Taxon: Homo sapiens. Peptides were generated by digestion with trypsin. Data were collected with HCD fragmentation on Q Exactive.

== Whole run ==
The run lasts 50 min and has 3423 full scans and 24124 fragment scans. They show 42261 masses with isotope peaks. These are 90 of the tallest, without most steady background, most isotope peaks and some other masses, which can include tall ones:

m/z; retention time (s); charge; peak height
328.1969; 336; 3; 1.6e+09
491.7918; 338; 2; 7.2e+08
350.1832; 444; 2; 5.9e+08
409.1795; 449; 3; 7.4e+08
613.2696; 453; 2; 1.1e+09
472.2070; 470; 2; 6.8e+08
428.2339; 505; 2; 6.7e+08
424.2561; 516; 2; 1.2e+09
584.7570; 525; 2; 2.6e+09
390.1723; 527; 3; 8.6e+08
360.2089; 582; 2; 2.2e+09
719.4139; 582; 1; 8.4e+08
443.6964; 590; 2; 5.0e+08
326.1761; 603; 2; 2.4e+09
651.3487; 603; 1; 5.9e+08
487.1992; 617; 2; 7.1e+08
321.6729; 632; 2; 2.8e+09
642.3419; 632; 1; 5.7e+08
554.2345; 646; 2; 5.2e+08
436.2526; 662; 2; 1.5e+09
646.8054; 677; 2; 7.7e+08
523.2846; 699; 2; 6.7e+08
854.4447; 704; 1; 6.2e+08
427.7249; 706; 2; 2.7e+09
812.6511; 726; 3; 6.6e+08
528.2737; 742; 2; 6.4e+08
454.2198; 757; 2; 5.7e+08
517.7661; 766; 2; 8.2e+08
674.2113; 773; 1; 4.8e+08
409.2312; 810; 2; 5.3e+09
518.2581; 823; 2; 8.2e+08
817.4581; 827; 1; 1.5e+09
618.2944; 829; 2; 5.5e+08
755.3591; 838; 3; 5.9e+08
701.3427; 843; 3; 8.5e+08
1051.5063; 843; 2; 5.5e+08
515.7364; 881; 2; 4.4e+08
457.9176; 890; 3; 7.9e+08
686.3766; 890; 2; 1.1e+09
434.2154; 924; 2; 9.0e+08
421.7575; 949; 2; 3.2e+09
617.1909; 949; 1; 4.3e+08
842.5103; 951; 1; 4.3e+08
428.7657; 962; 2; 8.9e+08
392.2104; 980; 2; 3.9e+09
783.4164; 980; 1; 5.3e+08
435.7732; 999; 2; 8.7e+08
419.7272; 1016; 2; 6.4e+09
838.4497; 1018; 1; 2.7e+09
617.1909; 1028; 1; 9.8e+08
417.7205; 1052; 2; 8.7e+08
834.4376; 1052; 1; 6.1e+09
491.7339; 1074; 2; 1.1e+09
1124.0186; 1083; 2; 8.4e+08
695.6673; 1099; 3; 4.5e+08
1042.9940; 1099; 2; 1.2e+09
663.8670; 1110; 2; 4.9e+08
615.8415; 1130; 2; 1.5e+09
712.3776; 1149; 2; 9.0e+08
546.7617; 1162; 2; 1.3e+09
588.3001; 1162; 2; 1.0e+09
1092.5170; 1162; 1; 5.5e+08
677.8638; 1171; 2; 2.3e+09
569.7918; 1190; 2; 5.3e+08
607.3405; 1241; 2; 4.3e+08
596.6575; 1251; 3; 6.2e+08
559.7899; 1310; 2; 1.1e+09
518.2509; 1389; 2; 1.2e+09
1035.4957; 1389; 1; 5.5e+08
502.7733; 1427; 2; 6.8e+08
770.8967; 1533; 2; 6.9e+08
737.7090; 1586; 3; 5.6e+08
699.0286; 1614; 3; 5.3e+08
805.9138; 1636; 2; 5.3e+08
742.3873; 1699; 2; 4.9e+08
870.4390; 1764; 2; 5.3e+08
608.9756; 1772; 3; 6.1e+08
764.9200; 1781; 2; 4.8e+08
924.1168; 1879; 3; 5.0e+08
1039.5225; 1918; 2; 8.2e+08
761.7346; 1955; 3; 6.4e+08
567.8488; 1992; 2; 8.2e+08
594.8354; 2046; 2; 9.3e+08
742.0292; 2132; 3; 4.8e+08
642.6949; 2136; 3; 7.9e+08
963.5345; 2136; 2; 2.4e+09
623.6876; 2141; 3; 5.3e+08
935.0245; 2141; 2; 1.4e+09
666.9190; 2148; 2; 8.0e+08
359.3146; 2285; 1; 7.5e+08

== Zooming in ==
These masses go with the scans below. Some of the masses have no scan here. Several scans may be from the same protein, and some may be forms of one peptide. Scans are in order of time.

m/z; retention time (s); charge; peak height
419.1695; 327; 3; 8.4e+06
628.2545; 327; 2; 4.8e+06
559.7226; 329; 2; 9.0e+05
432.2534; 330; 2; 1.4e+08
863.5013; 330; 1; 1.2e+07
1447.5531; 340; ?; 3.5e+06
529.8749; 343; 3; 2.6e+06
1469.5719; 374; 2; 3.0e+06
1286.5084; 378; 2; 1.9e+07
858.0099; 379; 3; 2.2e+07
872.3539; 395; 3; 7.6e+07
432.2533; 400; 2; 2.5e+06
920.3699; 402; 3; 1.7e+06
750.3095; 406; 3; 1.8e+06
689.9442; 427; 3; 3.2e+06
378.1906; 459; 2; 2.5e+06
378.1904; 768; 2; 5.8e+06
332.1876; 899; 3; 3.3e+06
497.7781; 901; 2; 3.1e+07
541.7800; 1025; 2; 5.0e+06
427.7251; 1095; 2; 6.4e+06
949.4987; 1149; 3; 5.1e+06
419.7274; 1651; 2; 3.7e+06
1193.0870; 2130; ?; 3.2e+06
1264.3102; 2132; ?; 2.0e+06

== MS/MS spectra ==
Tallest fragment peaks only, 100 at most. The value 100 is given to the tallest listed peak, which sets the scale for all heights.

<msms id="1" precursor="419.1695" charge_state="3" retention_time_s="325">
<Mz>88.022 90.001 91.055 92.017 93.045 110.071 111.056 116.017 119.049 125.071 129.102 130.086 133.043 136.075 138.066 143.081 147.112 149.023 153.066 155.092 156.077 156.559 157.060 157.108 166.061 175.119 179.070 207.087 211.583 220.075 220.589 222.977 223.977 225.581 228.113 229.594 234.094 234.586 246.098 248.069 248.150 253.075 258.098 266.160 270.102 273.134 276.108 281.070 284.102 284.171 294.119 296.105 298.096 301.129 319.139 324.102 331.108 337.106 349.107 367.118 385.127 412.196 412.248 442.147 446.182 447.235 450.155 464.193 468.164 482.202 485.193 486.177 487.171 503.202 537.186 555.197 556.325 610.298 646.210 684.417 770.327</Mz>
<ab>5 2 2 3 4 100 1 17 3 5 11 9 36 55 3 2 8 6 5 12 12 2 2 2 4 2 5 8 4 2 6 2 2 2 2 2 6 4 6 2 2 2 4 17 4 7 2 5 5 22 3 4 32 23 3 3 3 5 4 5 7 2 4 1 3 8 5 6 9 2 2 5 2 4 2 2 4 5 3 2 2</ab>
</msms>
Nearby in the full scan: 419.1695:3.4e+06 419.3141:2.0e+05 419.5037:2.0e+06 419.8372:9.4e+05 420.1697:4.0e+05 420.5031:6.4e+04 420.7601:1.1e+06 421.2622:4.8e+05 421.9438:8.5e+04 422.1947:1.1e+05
Sequence: HC(cam)STC(cam)YYHK, probability 99%
Assigned peaks:
110.07  imm H
136.08  imm Y
133.04  imm C(cam)
298.10  b2
301.13  internal YH
284.17  y2
266.16  y2-H2O
129.10  y1-H2O
468.16  b4-H2O
130.09  y1-NH3
447.24  y3
147.11  y1
273.13  internal YH-CO
385.13  b3
464.19  internal YYH
610.30  y4
367.12  b3-H2O
486.18  b4
296.11  internal C(cam)Y-CO
234.59  b4-H2O 2+
270.10  a2
324.10  internal C(cam)Y
646.21  b5
248.07  internal C(cam)S
770.33  y5
220.08  internal C(cam)S-CO
555.20  b8 2+

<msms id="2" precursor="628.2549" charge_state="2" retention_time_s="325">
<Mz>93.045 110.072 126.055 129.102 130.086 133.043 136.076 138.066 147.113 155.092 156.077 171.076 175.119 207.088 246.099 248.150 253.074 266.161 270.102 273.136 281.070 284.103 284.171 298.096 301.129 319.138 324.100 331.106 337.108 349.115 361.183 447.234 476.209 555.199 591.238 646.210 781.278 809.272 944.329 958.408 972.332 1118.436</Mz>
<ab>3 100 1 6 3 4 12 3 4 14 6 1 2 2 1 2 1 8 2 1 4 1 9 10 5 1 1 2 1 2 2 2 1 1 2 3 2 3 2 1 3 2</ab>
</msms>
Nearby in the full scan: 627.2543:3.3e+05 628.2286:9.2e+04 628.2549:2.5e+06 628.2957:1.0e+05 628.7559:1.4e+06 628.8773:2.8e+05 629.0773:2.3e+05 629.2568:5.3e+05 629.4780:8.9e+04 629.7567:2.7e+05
The same neutral mass as scan 1, in a different charge state and at about the same time. The peaks in common include that scan's b2, b5, b8 2+, y1, y2 and y3.
Sequence: HC(cam)STC(cam)YYHK, probability 99%
Assigned peaks:
110.07  imm H
136.08  imm Y
298.10  b2
284.17  y2
266.16  y2-H2O
129.10  y1-H2O
301.13  internal YH
147.11  y1
133.04  imm C(cam)
130.09  y1-NH3
646.21  b5
809.27  b6
972.33  b7
447.23  y3
349.12  internal C(cam)ST
270.10  a2
781.28  a6
331.11  internal C(cam)ST-H2O
1118.44  y8
958.41  y7
273.14  internal YH-CO
324.10  internal C(cam)Y
555.20  b8 2+

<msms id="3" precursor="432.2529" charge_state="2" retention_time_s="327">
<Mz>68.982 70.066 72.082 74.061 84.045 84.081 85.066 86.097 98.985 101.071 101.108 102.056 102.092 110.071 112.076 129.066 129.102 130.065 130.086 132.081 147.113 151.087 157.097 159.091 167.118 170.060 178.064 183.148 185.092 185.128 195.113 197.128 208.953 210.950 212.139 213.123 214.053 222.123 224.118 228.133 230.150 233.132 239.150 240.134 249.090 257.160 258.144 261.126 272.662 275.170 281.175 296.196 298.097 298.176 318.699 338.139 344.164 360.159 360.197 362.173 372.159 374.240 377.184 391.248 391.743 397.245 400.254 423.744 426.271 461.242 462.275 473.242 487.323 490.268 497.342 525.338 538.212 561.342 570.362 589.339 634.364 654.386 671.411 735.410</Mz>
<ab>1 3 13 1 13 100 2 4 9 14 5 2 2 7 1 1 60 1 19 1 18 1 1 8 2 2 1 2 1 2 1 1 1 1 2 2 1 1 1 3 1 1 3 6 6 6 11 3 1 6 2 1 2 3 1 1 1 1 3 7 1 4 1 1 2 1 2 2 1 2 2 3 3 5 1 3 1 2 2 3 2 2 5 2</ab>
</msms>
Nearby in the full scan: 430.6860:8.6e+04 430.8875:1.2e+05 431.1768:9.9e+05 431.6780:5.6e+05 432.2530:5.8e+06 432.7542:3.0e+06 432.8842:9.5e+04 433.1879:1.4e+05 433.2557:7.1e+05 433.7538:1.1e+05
Sequence: KTM(ox)LVQK, probability 99%
Assigned peaks:
84.08  imm K-NH3
129.10  y1-H2O
130.09  y1-NH3
147.11  y1
101.07  imm Q
72.08  imm V
84.05  imm Q-NH3
258.14  y2-NH3
362.17  internal TM(ox)L
257.16  y2-H2O
275.17  y2
101.11  a1
671.41  y6-CH4SO
490.27  b4
86.10  imm L/I
374.24  y3
589.34  b5
473.24  b4-NH3
360.20  internal M(ox)LV
525.34  b5-CH4SO
487.32  y4
561.34  a5
213.12  b2-NH3
735.41  y6
462.28  a4
570.36  y5-CH4SO
461.24  internal TM(ox)LV
400.25  parent-CH4SO 2+
212.14  b2-H2O
423.74  parent-NH3 2+
634.36  y5
230.15  b2
377.18  b3
360.16  b3-NH3
74.06  imm T
344.16  internal TM(ox)L-H2O
426.27  b4-CH4SO

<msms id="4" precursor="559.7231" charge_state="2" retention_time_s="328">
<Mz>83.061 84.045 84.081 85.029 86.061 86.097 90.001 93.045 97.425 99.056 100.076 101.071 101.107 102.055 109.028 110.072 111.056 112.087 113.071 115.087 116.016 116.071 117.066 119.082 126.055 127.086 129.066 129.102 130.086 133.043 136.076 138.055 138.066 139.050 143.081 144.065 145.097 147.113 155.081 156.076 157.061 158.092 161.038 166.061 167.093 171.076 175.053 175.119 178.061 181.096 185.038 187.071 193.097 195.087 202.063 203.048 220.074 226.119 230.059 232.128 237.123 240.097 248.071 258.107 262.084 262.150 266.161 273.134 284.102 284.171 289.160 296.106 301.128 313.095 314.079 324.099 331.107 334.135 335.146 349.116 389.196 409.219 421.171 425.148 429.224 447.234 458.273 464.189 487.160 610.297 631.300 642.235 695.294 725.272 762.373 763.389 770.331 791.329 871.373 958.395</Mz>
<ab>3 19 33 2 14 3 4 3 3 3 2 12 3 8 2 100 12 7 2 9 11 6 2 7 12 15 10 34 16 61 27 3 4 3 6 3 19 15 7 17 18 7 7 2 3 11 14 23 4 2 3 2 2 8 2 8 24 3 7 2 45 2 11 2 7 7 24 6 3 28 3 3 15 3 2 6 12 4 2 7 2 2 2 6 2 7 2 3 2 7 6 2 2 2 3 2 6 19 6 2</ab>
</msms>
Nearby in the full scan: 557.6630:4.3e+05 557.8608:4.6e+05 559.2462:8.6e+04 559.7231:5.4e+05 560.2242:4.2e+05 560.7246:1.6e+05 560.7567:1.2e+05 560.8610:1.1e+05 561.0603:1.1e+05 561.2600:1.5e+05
Against scan 1, this peptide measures about 137.06 Da lighter. The two peak together, so the shorter may have broken off the longer in the ion source. Recurring here: that scan's y1, y2, y3, y4 and y5. Moved by the same mass: that scan's b3 to 248.07 (b2 here), b4 to 349.12 (b3 here).
Sequence: C(cam)STC(cam)YYHK, probability 99%
Assigned peaks:
110.07  imm H
133.04  a1
129.10  y1-H2O
84.08  imm K-NH3
284.17  y2
136.08  imm Y
266.16  y2-H2O
220.07  a2
130.09  y1-NH3
147.11  y1
331.11  b3-H2O
248.07  b2
349.12  b3
610.30  y4
447.23  y3
230.06  b2-H2O
770.33  y5
425.15  internal TC(cam)Y
871.37  y6
464.19  internal YYH
101.11  imm K
429.22  y3-H2O
487.16  internal C(cam)YY

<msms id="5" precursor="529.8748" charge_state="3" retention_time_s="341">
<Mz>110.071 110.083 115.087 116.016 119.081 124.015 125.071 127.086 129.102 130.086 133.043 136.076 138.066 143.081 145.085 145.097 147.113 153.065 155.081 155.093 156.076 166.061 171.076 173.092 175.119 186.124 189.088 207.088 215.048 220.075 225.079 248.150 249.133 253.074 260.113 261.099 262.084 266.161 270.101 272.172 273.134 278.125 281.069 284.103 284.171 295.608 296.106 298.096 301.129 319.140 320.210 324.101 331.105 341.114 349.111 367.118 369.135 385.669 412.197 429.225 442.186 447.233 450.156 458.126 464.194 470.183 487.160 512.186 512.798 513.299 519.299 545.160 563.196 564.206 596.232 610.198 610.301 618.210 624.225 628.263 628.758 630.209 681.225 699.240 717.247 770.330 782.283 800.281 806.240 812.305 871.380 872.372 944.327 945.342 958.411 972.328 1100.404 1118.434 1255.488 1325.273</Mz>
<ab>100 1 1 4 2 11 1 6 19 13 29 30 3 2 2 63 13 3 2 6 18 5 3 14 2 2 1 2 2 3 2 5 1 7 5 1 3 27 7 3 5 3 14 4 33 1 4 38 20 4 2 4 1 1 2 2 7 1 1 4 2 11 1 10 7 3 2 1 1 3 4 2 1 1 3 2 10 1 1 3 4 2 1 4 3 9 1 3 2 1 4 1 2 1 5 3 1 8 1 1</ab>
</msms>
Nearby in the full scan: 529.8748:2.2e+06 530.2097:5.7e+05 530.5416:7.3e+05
Compared with scan 2, this peptide measures about 332.11 Da heavier. Recurring here: scan 2's y1, y2, y3, y7 and y8. Moved by the same mass: that scan's b2 to 630.21 (b5 here).
Sequence: TAC(cam)HC(cam)STC(cam)YYHK, probability 99%
Assigned peaks:
110.07  imm H
145.10  a2
298.10  internal C(cam)H
284.17  y2
136.08  imm Y
133.04  imm C(cam)
266.16  y2-H2O
301.13  internal YH
129.10  y1-H2O
173.09  b2
130.09  y1-NH3
147.11  y1
447.23  y3
458.13  internal C(cam)HC(cam)
610.30  y4
770.33  y5
1118.43  y8
270.10  internal C(cam)H-CO
369.14  internal AC(cam)H
464.19  internal YYH
273.13  internal YH-CO
958.41  y7
296.11  internal C(cam)Y-CO
324.10  internal C(cam)Y
699.24  b6-H2O
871.38  y6
429.23  y3-H2O
800.28  b7-H2O
470.18  b4
717.25  b6
171.08  internal ST-H2O
628.26  y9 2+
262.08  internal TC(cam)
155.08  b2-H2O
442.19  a4
630.21  b5
545.16  internal C(cam)HC(cam)S
624.23  internal C(cam)YYH
385.67  y5 2+
1255.49  y9
189.09  internal ST

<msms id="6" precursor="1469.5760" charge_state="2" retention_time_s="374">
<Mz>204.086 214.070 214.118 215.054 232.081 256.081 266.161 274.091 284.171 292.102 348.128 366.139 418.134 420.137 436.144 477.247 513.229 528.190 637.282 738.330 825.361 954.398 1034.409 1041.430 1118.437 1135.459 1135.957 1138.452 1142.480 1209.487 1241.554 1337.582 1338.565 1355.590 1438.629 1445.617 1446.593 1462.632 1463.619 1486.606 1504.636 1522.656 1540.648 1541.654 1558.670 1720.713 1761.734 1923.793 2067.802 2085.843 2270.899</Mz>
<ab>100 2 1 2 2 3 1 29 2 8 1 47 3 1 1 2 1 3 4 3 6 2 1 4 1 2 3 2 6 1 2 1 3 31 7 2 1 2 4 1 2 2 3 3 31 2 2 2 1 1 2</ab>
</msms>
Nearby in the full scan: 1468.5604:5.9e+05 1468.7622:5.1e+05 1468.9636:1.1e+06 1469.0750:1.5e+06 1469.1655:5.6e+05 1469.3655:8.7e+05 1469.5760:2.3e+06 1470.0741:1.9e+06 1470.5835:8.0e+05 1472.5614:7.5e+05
Sequence: NVTSESTC(cam)C(cam)VAK, glycosylated (about 1582 Da of glycan, composition uncertain), taking the precursor as the M+1 isotope peak, probability 90%
Assigned peaks:
204.09  HexNAc
366.14  HexHexNAc
1558.67  Y1
1355.59  Y0
1142.48  y10
825.36  y7
1041.43  y9
637.28  y5
528.19  Hex2HexNAc
738.33  y6
477.25  y4
1761.73  Y2
1923.79  Y3
954.40  y8
1138.45  b10
1241.55  y11
2085.84  Y4
1209.49  b11
513.23  b5-H2O
214.12  b2
420.14  internal C(cam)C(cam)V

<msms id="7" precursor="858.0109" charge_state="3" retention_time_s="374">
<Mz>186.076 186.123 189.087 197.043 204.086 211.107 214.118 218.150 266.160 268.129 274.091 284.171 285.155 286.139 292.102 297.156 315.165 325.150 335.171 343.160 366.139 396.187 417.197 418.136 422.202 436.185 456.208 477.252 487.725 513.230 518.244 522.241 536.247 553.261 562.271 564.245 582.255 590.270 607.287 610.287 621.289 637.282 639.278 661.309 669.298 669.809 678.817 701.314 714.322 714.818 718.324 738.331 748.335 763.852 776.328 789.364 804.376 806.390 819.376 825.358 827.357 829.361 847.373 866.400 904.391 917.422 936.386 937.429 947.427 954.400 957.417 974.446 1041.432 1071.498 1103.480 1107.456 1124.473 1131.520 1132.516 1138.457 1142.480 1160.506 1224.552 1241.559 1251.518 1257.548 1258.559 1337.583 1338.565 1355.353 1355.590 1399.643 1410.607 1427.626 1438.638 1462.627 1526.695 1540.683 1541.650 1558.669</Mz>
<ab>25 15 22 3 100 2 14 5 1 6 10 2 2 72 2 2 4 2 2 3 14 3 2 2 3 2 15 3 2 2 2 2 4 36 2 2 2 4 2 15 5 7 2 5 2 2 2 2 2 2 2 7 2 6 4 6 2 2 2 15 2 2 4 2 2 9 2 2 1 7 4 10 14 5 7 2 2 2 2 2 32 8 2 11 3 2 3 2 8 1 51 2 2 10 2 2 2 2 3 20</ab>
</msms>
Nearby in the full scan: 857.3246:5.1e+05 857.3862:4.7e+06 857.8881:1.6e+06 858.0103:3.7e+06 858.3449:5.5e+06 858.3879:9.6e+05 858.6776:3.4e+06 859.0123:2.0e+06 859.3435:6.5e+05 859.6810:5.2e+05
Sequence: NVTSESTC(cam)C(cam)VAK with an N-glycan of about 1216 Da, composition not settled, probability 90%
Assigned peaks:
204.09  HexNAc
1355.59  Y0
1142.48  y10
186.08  HexNAc-H2O
189.09  internal TS
1558.67  Y1
825.36  y7
186.12  a2
366.14  HexHexNAc
214.12  b2
1041.43  y9
1241.56  y11
954.40  y8
738.33  y6
637.28  y5
621.29  y11 2+
218.15  y2
315.17  b3
477.25  y4
513.23  b5-H2O
297.16  b3-H2O
1124.47  y10-H2O
1138.46  b10
417.20  internal VTSE
936.39  y8-H2O
701.31  b7-H2O

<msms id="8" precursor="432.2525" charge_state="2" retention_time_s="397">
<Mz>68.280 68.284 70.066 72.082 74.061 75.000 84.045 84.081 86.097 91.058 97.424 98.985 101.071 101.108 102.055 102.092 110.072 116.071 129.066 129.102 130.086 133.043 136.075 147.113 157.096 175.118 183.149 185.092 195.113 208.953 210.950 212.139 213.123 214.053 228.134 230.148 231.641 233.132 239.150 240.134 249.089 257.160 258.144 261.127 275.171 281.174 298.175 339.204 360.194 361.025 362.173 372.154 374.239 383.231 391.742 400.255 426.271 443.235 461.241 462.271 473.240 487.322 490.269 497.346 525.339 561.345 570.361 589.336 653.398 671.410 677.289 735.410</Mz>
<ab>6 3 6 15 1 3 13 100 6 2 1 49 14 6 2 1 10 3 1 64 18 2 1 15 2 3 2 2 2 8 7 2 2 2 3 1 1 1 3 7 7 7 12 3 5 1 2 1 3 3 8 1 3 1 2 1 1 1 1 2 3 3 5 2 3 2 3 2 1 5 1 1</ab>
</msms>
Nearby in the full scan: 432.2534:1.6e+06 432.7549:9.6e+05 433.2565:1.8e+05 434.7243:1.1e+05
The same precursor as scan 3. Recurring here: that scan's b2, b4, b5, y1, y2, y3, y4 and y6.
Sequence: KTM(ox)LVQK, probability 99%
Assigned peaks:
84.08  imm K-NH3
129.10  y1-H2O
130.09  y1-NH3
147.11  y1
72.08  imm V
101.07  imm Q
84.05  imm Q-NH3
258.14  y2-NH3
362.17  internal TM(ox)L
257.16  y2-H2O
86.10  imm L/I
101.11  a1
275.17  y2
671.41  y6-CH4SO
490.27  b4
374.24  y3
360.19  internal M(ox)LV
473.24  b4-NH3
487.32  y4
525.34  b5-CH4SO
570.36  y5-CH4SO
212.14  b2-H2O
213.12  b2-NH3
561.35  a5
589.34  b5
462.27  a4
74.06  imm T
426.27  b4-CH4SO
461.24  internal TM(ox)LV
735.41  y6
400.26  parent-CH4SO 2+
230.15  b2
653.40  b6-CH4SO

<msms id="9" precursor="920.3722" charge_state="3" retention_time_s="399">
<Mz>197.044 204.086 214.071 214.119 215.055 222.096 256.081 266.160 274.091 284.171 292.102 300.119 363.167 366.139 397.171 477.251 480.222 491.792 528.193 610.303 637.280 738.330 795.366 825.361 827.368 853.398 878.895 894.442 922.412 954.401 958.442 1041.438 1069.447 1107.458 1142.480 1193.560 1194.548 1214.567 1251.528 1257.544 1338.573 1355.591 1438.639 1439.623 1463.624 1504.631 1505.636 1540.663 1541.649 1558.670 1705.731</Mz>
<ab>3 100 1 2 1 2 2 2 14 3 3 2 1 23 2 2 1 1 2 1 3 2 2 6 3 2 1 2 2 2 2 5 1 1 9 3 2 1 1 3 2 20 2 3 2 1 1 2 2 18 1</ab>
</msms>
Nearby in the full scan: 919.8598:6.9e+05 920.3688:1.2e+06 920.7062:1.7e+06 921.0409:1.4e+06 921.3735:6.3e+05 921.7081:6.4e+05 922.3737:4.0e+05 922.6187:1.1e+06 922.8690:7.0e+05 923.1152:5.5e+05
Sequence: NVTSESTC(cam)C(cam)VAK, glycosylated (about 1404 Da of glycan, composition uncertain), probability 90%
Assigned peaks:
204.09  HexNAc
366.14  HexHexNAc
1355.59  Y0
1558.67  Y1
1142.48  y10
825.36  y7
1041.44  y9
637.28  y5
477.25  y4
738.33  y6
214.12  b2
954.40  y8
528.19  Hex2HexNAc

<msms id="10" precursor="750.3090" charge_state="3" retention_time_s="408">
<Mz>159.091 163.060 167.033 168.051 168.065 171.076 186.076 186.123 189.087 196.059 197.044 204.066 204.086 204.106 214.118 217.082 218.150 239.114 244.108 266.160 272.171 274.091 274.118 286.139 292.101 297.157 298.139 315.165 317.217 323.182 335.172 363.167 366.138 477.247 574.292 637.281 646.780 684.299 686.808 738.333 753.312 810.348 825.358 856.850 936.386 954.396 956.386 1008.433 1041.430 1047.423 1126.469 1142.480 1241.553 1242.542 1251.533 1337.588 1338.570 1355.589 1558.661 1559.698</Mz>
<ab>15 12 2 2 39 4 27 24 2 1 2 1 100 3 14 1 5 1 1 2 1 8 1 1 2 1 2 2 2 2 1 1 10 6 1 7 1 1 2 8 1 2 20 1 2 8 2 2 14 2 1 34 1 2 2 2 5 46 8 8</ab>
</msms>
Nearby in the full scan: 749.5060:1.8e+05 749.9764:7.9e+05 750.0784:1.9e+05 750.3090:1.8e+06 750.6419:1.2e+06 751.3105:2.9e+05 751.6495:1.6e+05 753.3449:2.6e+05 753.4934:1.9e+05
Sequence: NVTSESTC(cam)C(cam)VAK carrying about 892 Da of N-glycan of unsettled composition, taking the precursor as the M+1 isotope peak, probability 90%
Assigned peaks:
204.09  HexNAc
1355.59  Y0
168.07  HexNAc-2H2O
1142.48  y10
186.08  HexNAc-H2O
186.12  a2
825.36  y7
214.12  b2
1041.43  y9
366.14  HexHexNAc
738.33  y6
954.40  y8
1558.66  Y1
637.28  y5
477.25  y4
218.15  y2
171.08  internal TS-H2O
315.17  b3
317.22  y3
189.09  internal TS
936.39  y8-H2O
298.14  b3-NH3
1241.55  y11
217.08  internal SE
297.16  b3-H2O

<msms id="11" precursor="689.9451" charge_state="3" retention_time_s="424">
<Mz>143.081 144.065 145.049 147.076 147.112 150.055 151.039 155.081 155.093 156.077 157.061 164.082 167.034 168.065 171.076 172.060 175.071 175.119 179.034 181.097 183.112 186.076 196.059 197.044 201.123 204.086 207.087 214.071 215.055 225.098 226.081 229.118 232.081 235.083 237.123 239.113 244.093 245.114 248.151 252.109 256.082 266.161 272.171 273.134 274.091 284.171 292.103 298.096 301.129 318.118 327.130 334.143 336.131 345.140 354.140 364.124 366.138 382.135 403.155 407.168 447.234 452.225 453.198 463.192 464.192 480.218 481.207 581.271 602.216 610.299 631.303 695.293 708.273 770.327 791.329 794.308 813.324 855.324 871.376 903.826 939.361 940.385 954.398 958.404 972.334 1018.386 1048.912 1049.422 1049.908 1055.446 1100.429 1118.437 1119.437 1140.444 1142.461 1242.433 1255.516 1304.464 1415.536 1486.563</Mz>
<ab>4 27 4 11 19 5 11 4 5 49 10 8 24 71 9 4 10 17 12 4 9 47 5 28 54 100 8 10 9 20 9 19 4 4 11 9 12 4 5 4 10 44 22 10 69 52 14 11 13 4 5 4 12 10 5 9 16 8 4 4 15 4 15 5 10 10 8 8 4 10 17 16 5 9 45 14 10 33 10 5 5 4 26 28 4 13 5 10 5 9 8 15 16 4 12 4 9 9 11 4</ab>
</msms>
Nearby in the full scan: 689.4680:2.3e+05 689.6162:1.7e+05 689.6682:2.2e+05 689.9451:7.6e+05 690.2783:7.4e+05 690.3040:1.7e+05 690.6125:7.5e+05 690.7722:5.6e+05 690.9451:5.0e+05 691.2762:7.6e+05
Sequence: VENHTAC(cam)HC(cam)STC(cam)YYHK via the M+1 peak, probability 75% or VEN(deam)HTAC(cam)HC(cam)STC(cam)YYHK, probability 25%
Assigned peaks (top candidate):
201.12  a2
284.17  y2
266.16  y2-H2O
958.40  y7
229.12  b2
147.11  y1
1119.44  y8 isotope
1118.44  y8
447.23  y3
794.31  y12 2+
1415.54  y10
610.30  y4
464.19  internal YYH
871.38  y6
480.22  b4
770.33  y5
1100.43  y8-H2O
581.27  b5
708.27  y10 2+
463.19  b4-NH3
1486.56  y11
452.23  a4

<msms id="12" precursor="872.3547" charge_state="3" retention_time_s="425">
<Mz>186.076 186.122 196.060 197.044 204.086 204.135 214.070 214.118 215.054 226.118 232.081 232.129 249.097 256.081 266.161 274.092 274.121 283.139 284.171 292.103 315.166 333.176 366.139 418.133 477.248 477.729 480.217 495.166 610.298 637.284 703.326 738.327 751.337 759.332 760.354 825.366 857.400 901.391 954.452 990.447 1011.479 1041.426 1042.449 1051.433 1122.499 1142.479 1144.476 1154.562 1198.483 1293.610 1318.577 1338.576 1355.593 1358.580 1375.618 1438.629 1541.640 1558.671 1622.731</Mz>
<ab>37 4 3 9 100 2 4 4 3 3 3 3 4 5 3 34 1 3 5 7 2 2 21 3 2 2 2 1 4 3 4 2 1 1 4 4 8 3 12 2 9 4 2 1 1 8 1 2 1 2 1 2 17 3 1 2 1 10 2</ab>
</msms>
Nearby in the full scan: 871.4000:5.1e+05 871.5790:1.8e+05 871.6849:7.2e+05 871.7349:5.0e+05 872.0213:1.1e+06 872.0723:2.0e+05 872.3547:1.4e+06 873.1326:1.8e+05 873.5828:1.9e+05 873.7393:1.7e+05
Sequence: NVTSESTC(cam)C(cam)VAK carrying about 1257 Da of N-glycan of unsettled composition, taking the precursor as the M+2 isotope peak, probability 90%
Assigned peaks:
204.09  HexNAc
186.08  HexNAc-H2O
366.14  HexHexNAc
1355.59  Y0
1558.67  Y1
1142.48  y10
1041.43  y9
214.12  b2
825.37  y7
186.12  a2
637.28  y5
738.33  y6
315.17  b3
477.25  y4

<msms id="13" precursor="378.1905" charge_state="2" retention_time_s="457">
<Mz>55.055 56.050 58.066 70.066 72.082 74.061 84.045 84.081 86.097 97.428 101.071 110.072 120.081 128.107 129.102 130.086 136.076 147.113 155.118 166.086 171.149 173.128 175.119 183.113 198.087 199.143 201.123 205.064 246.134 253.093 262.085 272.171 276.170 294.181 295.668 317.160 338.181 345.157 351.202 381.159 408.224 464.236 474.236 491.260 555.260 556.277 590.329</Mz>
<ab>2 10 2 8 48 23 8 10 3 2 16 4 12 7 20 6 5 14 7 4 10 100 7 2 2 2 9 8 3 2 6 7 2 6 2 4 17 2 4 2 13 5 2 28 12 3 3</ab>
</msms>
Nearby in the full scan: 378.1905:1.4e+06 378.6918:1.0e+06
Sequence: TVM(ox)GGFK, probability 99%
Assigned peaks:
173.13  a2
72.08  imm V
491.26  y5-CH4SO
74.06  a1
129.10  y1-H2O
147.11  y1
408.22  y4
120.08  imm F
555.26  y5
84.08  imm K-NH3
201.12  b2
205.06  internal M(ox)G
130.09  y1-NH3
294.18  y2
262.09  internal M(ox)GG
351.20  y3
590.33  y6-CH4SO
183.11  b2-H2O
276.17  y2-H2O

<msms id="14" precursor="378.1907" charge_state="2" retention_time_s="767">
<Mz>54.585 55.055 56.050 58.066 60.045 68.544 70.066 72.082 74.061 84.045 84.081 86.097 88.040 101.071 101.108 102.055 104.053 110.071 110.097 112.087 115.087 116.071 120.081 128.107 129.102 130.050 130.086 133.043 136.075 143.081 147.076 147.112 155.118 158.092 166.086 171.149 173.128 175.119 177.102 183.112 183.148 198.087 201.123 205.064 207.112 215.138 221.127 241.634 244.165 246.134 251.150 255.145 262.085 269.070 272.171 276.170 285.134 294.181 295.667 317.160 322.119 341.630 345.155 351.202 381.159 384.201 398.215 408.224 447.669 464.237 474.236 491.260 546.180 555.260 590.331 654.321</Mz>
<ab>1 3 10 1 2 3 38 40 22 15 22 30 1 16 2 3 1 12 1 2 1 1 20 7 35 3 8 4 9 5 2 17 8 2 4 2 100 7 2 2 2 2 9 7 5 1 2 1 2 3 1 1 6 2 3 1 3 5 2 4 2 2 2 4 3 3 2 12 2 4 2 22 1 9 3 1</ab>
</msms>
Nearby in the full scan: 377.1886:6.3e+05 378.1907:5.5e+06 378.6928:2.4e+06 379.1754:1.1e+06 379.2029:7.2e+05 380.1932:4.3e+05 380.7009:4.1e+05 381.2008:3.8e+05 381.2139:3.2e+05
The same precursor as scan 13, but 5 min later. Shared peaks include that scan's b2, y1, y2, y3, y4 and y5.
Sequence: TVM(ox)GGFK, probability 95%
Assigned peaks:
173.13  a2
72.08  imm V
129.10  y1-H2O
491.26  y5-CH4SO
84.08  imm K-NH3
74.06  a1
120.08  imm F
147.11  y1
408.22  y4
201.12  b2
555.26  y5
130.09  y1-NH3
205.06  internal M(ox)G
262.09  internal M(ox)GG
294.18  y2
351.20  y3
590.33  y6-CH4SO
183.11  b2-H2O
101.11  imm K
276.17  y2-H2O
104.05  imm M
654.32  y6

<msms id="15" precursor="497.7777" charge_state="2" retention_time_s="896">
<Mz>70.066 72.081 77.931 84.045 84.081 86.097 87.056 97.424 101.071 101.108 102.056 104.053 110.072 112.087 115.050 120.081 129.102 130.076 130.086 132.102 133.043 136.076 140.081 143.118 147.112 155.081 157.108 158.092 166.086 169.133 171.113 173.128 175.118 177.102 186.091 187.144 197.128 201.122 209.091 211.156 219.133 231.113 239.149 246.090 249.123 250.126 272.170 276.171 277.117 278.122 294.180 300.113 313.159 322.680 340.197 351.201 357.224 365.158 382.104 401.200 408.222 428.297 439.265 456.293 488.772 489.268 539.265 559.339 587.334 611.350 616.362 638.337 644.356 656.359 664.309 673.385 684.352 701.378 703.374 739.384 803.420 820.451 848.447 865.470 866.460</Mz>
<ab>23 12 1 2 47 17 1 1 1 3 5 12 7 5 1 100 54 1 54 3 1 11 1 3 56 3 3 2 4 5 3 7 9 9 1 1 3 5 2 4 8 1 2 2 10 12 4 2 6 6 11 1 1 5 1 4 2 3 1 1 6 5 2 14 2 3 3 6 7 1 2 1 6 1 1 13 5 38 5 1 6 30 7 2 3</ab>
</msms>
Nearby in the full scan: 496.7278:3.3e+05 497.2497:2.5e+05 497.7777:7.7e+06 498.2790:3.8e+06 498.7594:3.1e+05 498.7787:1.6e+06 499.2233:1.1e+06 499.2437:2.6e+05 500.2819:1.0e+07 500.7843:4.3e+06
Against scan 14, the neutral mass is about 239.17 Da heavier. Recurring here: scan 14's y1, y2, y3 and y4.
Sequence: RVTVMGGFK, probability 99%
Assigned peaks:
120.08  imm F
147.11  y1
129.10  y1-H2O
130.09  y1-NH3
84.08  imm K-NH3
701.38  b7
820.45  y8-H2O
456.29  b4
673.39  a7
104.05  imm M
72.08  imm V
294.18  y2
173.13  internal VT-CO
587.33  b5
848.45  b8
644.36  b6
408.22  y4
559.34  a5
201.12  internal VT
428.30  a4
322.68  b6 2+
112.09  imm R-NH3
684.35  b7-NH3
351.20  y3
539.27  y5
101.11  imm K
489.27  parent-NH3 2+
357.22  b3
616.36  a6
276.17  y2-H2O
439.27  b4-NH3
239.15  b2-NH3
246.09  internal MGG
488.77  parent-H2O 2+
87.06  internal GG-CO
739.38  y7
638.34  y6
340.20  b3-NH3
115.05  internal GG

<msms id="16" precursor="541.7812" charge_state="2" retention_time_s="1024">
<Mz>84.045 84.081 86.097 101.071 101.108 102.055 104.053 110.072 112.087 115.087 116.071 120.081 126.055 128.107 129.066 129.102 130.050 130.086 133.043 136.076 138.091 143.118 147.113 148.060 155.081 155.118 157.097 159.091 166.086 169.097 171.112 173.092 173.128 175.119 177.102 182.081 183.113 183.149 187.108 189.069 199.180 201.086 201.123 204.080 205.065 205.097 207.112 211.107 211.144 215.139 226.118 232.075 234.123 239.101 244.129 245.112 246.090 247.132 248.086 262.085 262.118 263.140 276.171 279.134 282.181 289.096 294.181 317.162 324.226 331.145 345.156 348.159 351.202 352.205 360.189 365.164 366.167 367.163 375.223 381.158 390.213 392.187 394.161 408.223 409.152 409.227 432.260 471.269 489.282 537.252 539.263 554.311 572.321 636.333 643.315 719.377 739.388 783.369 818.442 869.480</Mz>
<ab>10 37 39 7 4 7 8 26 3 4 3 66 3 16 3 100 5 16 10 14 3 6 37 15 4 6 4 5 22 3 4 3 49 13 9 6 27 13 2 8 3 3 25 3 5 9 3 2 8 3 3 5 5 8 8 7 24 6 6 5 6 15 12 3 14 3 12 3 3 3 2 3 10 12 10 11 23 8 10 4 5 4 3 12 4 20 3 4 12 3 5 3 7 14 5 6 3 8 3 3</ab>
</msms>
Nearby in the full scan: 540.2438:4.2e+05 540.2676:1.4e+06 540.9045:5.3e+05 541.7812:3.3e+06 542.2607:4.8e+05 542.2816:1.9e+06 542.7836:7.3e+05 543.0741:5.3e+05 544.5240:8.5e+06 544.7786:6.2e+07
Sequence: VTVM(ox)GGFKVE, probability 85%
Assigned peaks:
120.08  imm F
173.13  a2
84.08  imm K-NH3
183.11  b2-H2O
201.12  b2
148.06  y1
636.33  y6
282.18  b3-H2O
360.19  y7-CH4SO 2+
375.22  y3
84.05  imm E-H2O
783.37  y7
104.05  imm M
102.06  imm E
262.12  internal GGF
390.21  internal GGFK
130.05  y1-H2O
262.09  internal M(ox)GG
392.19  y7 2+
409.15  internal M(ox)GGF
101.11  imm K
432.26  internal GFKV
818.44  y8-CH4SO
348.16  internal TVM(ox)

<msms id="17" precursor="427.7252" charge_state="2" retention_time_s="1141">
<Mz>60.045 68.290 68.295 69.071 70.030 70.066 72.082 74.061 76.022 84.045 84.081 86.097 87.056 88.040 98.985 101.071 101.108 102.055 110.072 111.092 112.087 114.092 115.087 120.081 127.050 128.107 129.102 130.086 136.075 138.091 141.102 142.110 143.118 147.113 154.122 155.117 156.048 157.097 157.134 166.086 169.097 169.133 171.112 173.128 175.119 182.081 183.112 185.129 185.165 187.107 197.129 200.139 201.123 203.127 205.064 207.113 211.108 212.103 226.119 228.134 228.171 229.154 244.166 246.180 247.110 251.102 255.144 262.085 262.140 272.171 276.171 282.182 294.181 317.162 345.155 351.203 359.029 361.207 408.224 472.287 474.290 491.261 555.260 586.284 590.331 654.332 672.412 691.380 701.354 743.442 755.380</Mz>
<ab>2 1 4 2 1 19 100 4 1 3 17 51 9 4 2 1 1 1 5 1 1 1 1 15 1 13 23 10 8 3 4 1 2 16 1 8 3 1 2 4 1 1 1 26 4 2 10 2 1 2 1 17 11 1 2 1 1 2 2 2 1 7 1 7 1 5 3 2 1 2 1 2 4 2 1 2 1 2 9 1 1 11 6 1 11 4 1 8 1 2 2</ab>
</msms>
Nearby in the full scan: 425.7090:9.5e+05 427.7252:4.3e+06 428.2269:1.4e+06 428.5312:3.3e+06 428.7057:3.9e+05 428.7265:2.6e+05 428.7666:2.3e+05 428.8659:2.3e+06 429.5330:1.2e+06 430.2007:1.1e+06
Relative to scan 14, the neutral mass is about 99.07 Da heavier. Recurring here: scan 14's y1, y2, y3, y4, y5 and y6.
Sequence: VTVM(ox)GGFK, probability 99%
Assigned peaks:
72.08  imm V
173.13  a2
129.10  y1-H2O
84.08  imm K-NH3
147.11  y1
120.08  imm F
590.33  y6-CH4SO
201.12  b2
491.26  y5-CH4SO
130.09  y1-NH3
183.11  b2-H2O
408.22  y4
691.38  y7-CH4SO
555.26  y5
654.33  y6
74.06  imm T
294.18  y2
755.38  y7
351.20  y3
205.06  internal M(ox)G
262.09  internal M(ox)GG
282.18  b3-H2O
101.11  imm K
276.17  y2-H2O
247.11  internal VM(ox)

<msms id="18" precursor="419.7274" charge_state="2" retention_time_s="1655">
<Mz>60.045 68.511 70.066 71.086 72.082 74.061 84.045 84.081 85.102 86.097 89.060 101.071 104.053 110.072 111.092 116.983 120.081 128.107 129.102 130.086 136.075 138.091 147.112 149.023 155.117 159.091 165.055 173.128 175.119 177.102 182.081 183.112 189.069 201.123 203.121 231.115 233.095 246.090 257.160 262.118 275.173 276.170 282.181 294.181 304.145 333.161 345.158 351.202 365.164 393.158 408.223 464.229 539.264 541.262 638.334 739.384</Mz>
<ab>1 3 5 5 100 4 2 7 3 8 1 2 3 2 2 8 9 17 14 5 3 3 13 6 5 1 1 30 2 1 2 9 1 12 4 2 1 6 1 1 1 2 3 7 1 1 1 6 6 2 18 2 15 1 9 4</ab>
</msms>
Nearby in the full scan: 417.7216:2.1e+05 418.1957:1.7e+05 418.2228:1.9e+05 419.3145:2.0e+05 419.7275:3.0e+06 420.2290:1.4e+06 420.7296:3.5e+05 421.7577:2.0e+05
Compared with scan 17, the neutral mass is about 16.00 Da lighter. Recurring here: scan 17's b2, y1, y2, y3 and y4. Shifted by that mass: that scan's y5 to 539.26, y6 to 638.33, y7 to 739.38.
Sequence: VTVMGGFK, probability 99%
Assigned peaks:
72.08  imm V
173.13  a2
408.22  y4
539.26  y5
129.10  y1-H2O
147.11  y1
201.12  b2
120.08  imm F
183.11  b2-H2O
638.33  y6
294.18  y2
84.08  imm K-NH3
351.20  y3
246.09  internal MGG
130.09  y1-NH3
74.06  imm T
739.38  y7
203.12  internal VM-CO
104.05  imm M
282.18  b3-H2O
231.12  internal VM
393.16  internal MGGF
276.17  y2-H2O
345.16  internal VMGG
189.07  internal MG
262.12  internal GGF

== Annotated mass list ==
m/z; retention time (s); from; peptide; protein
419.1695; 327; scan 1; HC(cam)STC(cam)YYHK; CGA
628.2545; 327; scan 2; HC(cam)STC(cam)YYHK; CGA
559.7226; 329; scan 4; C(cam)STC(cam)YYHK; CGA
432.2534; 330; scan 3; KTM(ox)LVQK; CGA
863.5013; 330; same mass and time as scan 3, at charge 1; KTM(ox)LVQK; CGA
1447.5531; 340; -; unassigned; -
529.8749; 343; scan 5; TAC(cam)HC(cam)STC(cam)YYHK; CGA
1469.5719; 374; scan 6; NVTSESTC(cam)C(cam)VAK carrying about 1582 Da of N-glycan of unsettled composition, taking the precursor as the M+1 isotope peak; CGA
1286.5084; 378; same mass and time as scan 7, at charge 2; NVTSESTC(cam)C(cam)VAK carrying about 1216 Da of N-glycan of unsettled composition; CGA
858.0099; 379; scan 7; NVTSESTC(cam)C(cam)VAK plus an N-glycan near 1216 Da; its composition is open; CGA
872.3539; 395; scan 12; NVTSESTC(cam)C(cam)VAK plus an N-glycan near 1257 Da; its composition is open, taking the precursor as the M+2 isotope peak; CGA
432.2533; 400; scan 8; KTM(ox)LVQK; CGA
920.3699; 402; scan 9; NVTSESTC(cam)C(cam)VAK with an N-glycan of about 1404 Da, composition not settled; CGA
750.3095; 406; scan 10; NVTSESTC(cam)C(cam)VAK plus an N-glycan near 892 Da; its composition is open, taking the precursor as the M+1 isotope peak; CGA
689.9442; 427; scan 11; VENHTAC(cam)HC(cam)STC(cam)YYHK via the M+1 peak (uncertain); CGA
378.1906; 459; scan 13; TVM(ox)GGFK; CGA
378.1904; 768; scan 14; TVM(ox)GGFK; CGA
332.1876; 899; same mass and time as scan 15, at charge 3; RVTVMGGFK; CGA
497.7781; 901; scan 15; RVTVMGGFK; CGA
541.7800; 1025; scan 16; VTVM(ox)GGFKVE; CGA
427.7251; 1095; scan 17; VTVM(ox)GGFK; CGA
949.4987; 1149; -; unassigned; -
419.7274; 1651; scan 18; VTVMGGFK; CGA
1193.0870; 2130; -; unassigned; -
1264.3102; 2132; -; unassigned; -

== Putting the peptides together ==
- Scans 1, 2, 3, 4, 5, 6, 7, 8, 9, 10, 11, 12, 13, 14, 15, 16, 17 and 18: 10 peptides of Glycoprotein hormones alpha chain (CGA, P01215). These scans cover residues 69-87 and 91-115 of its 116 residues.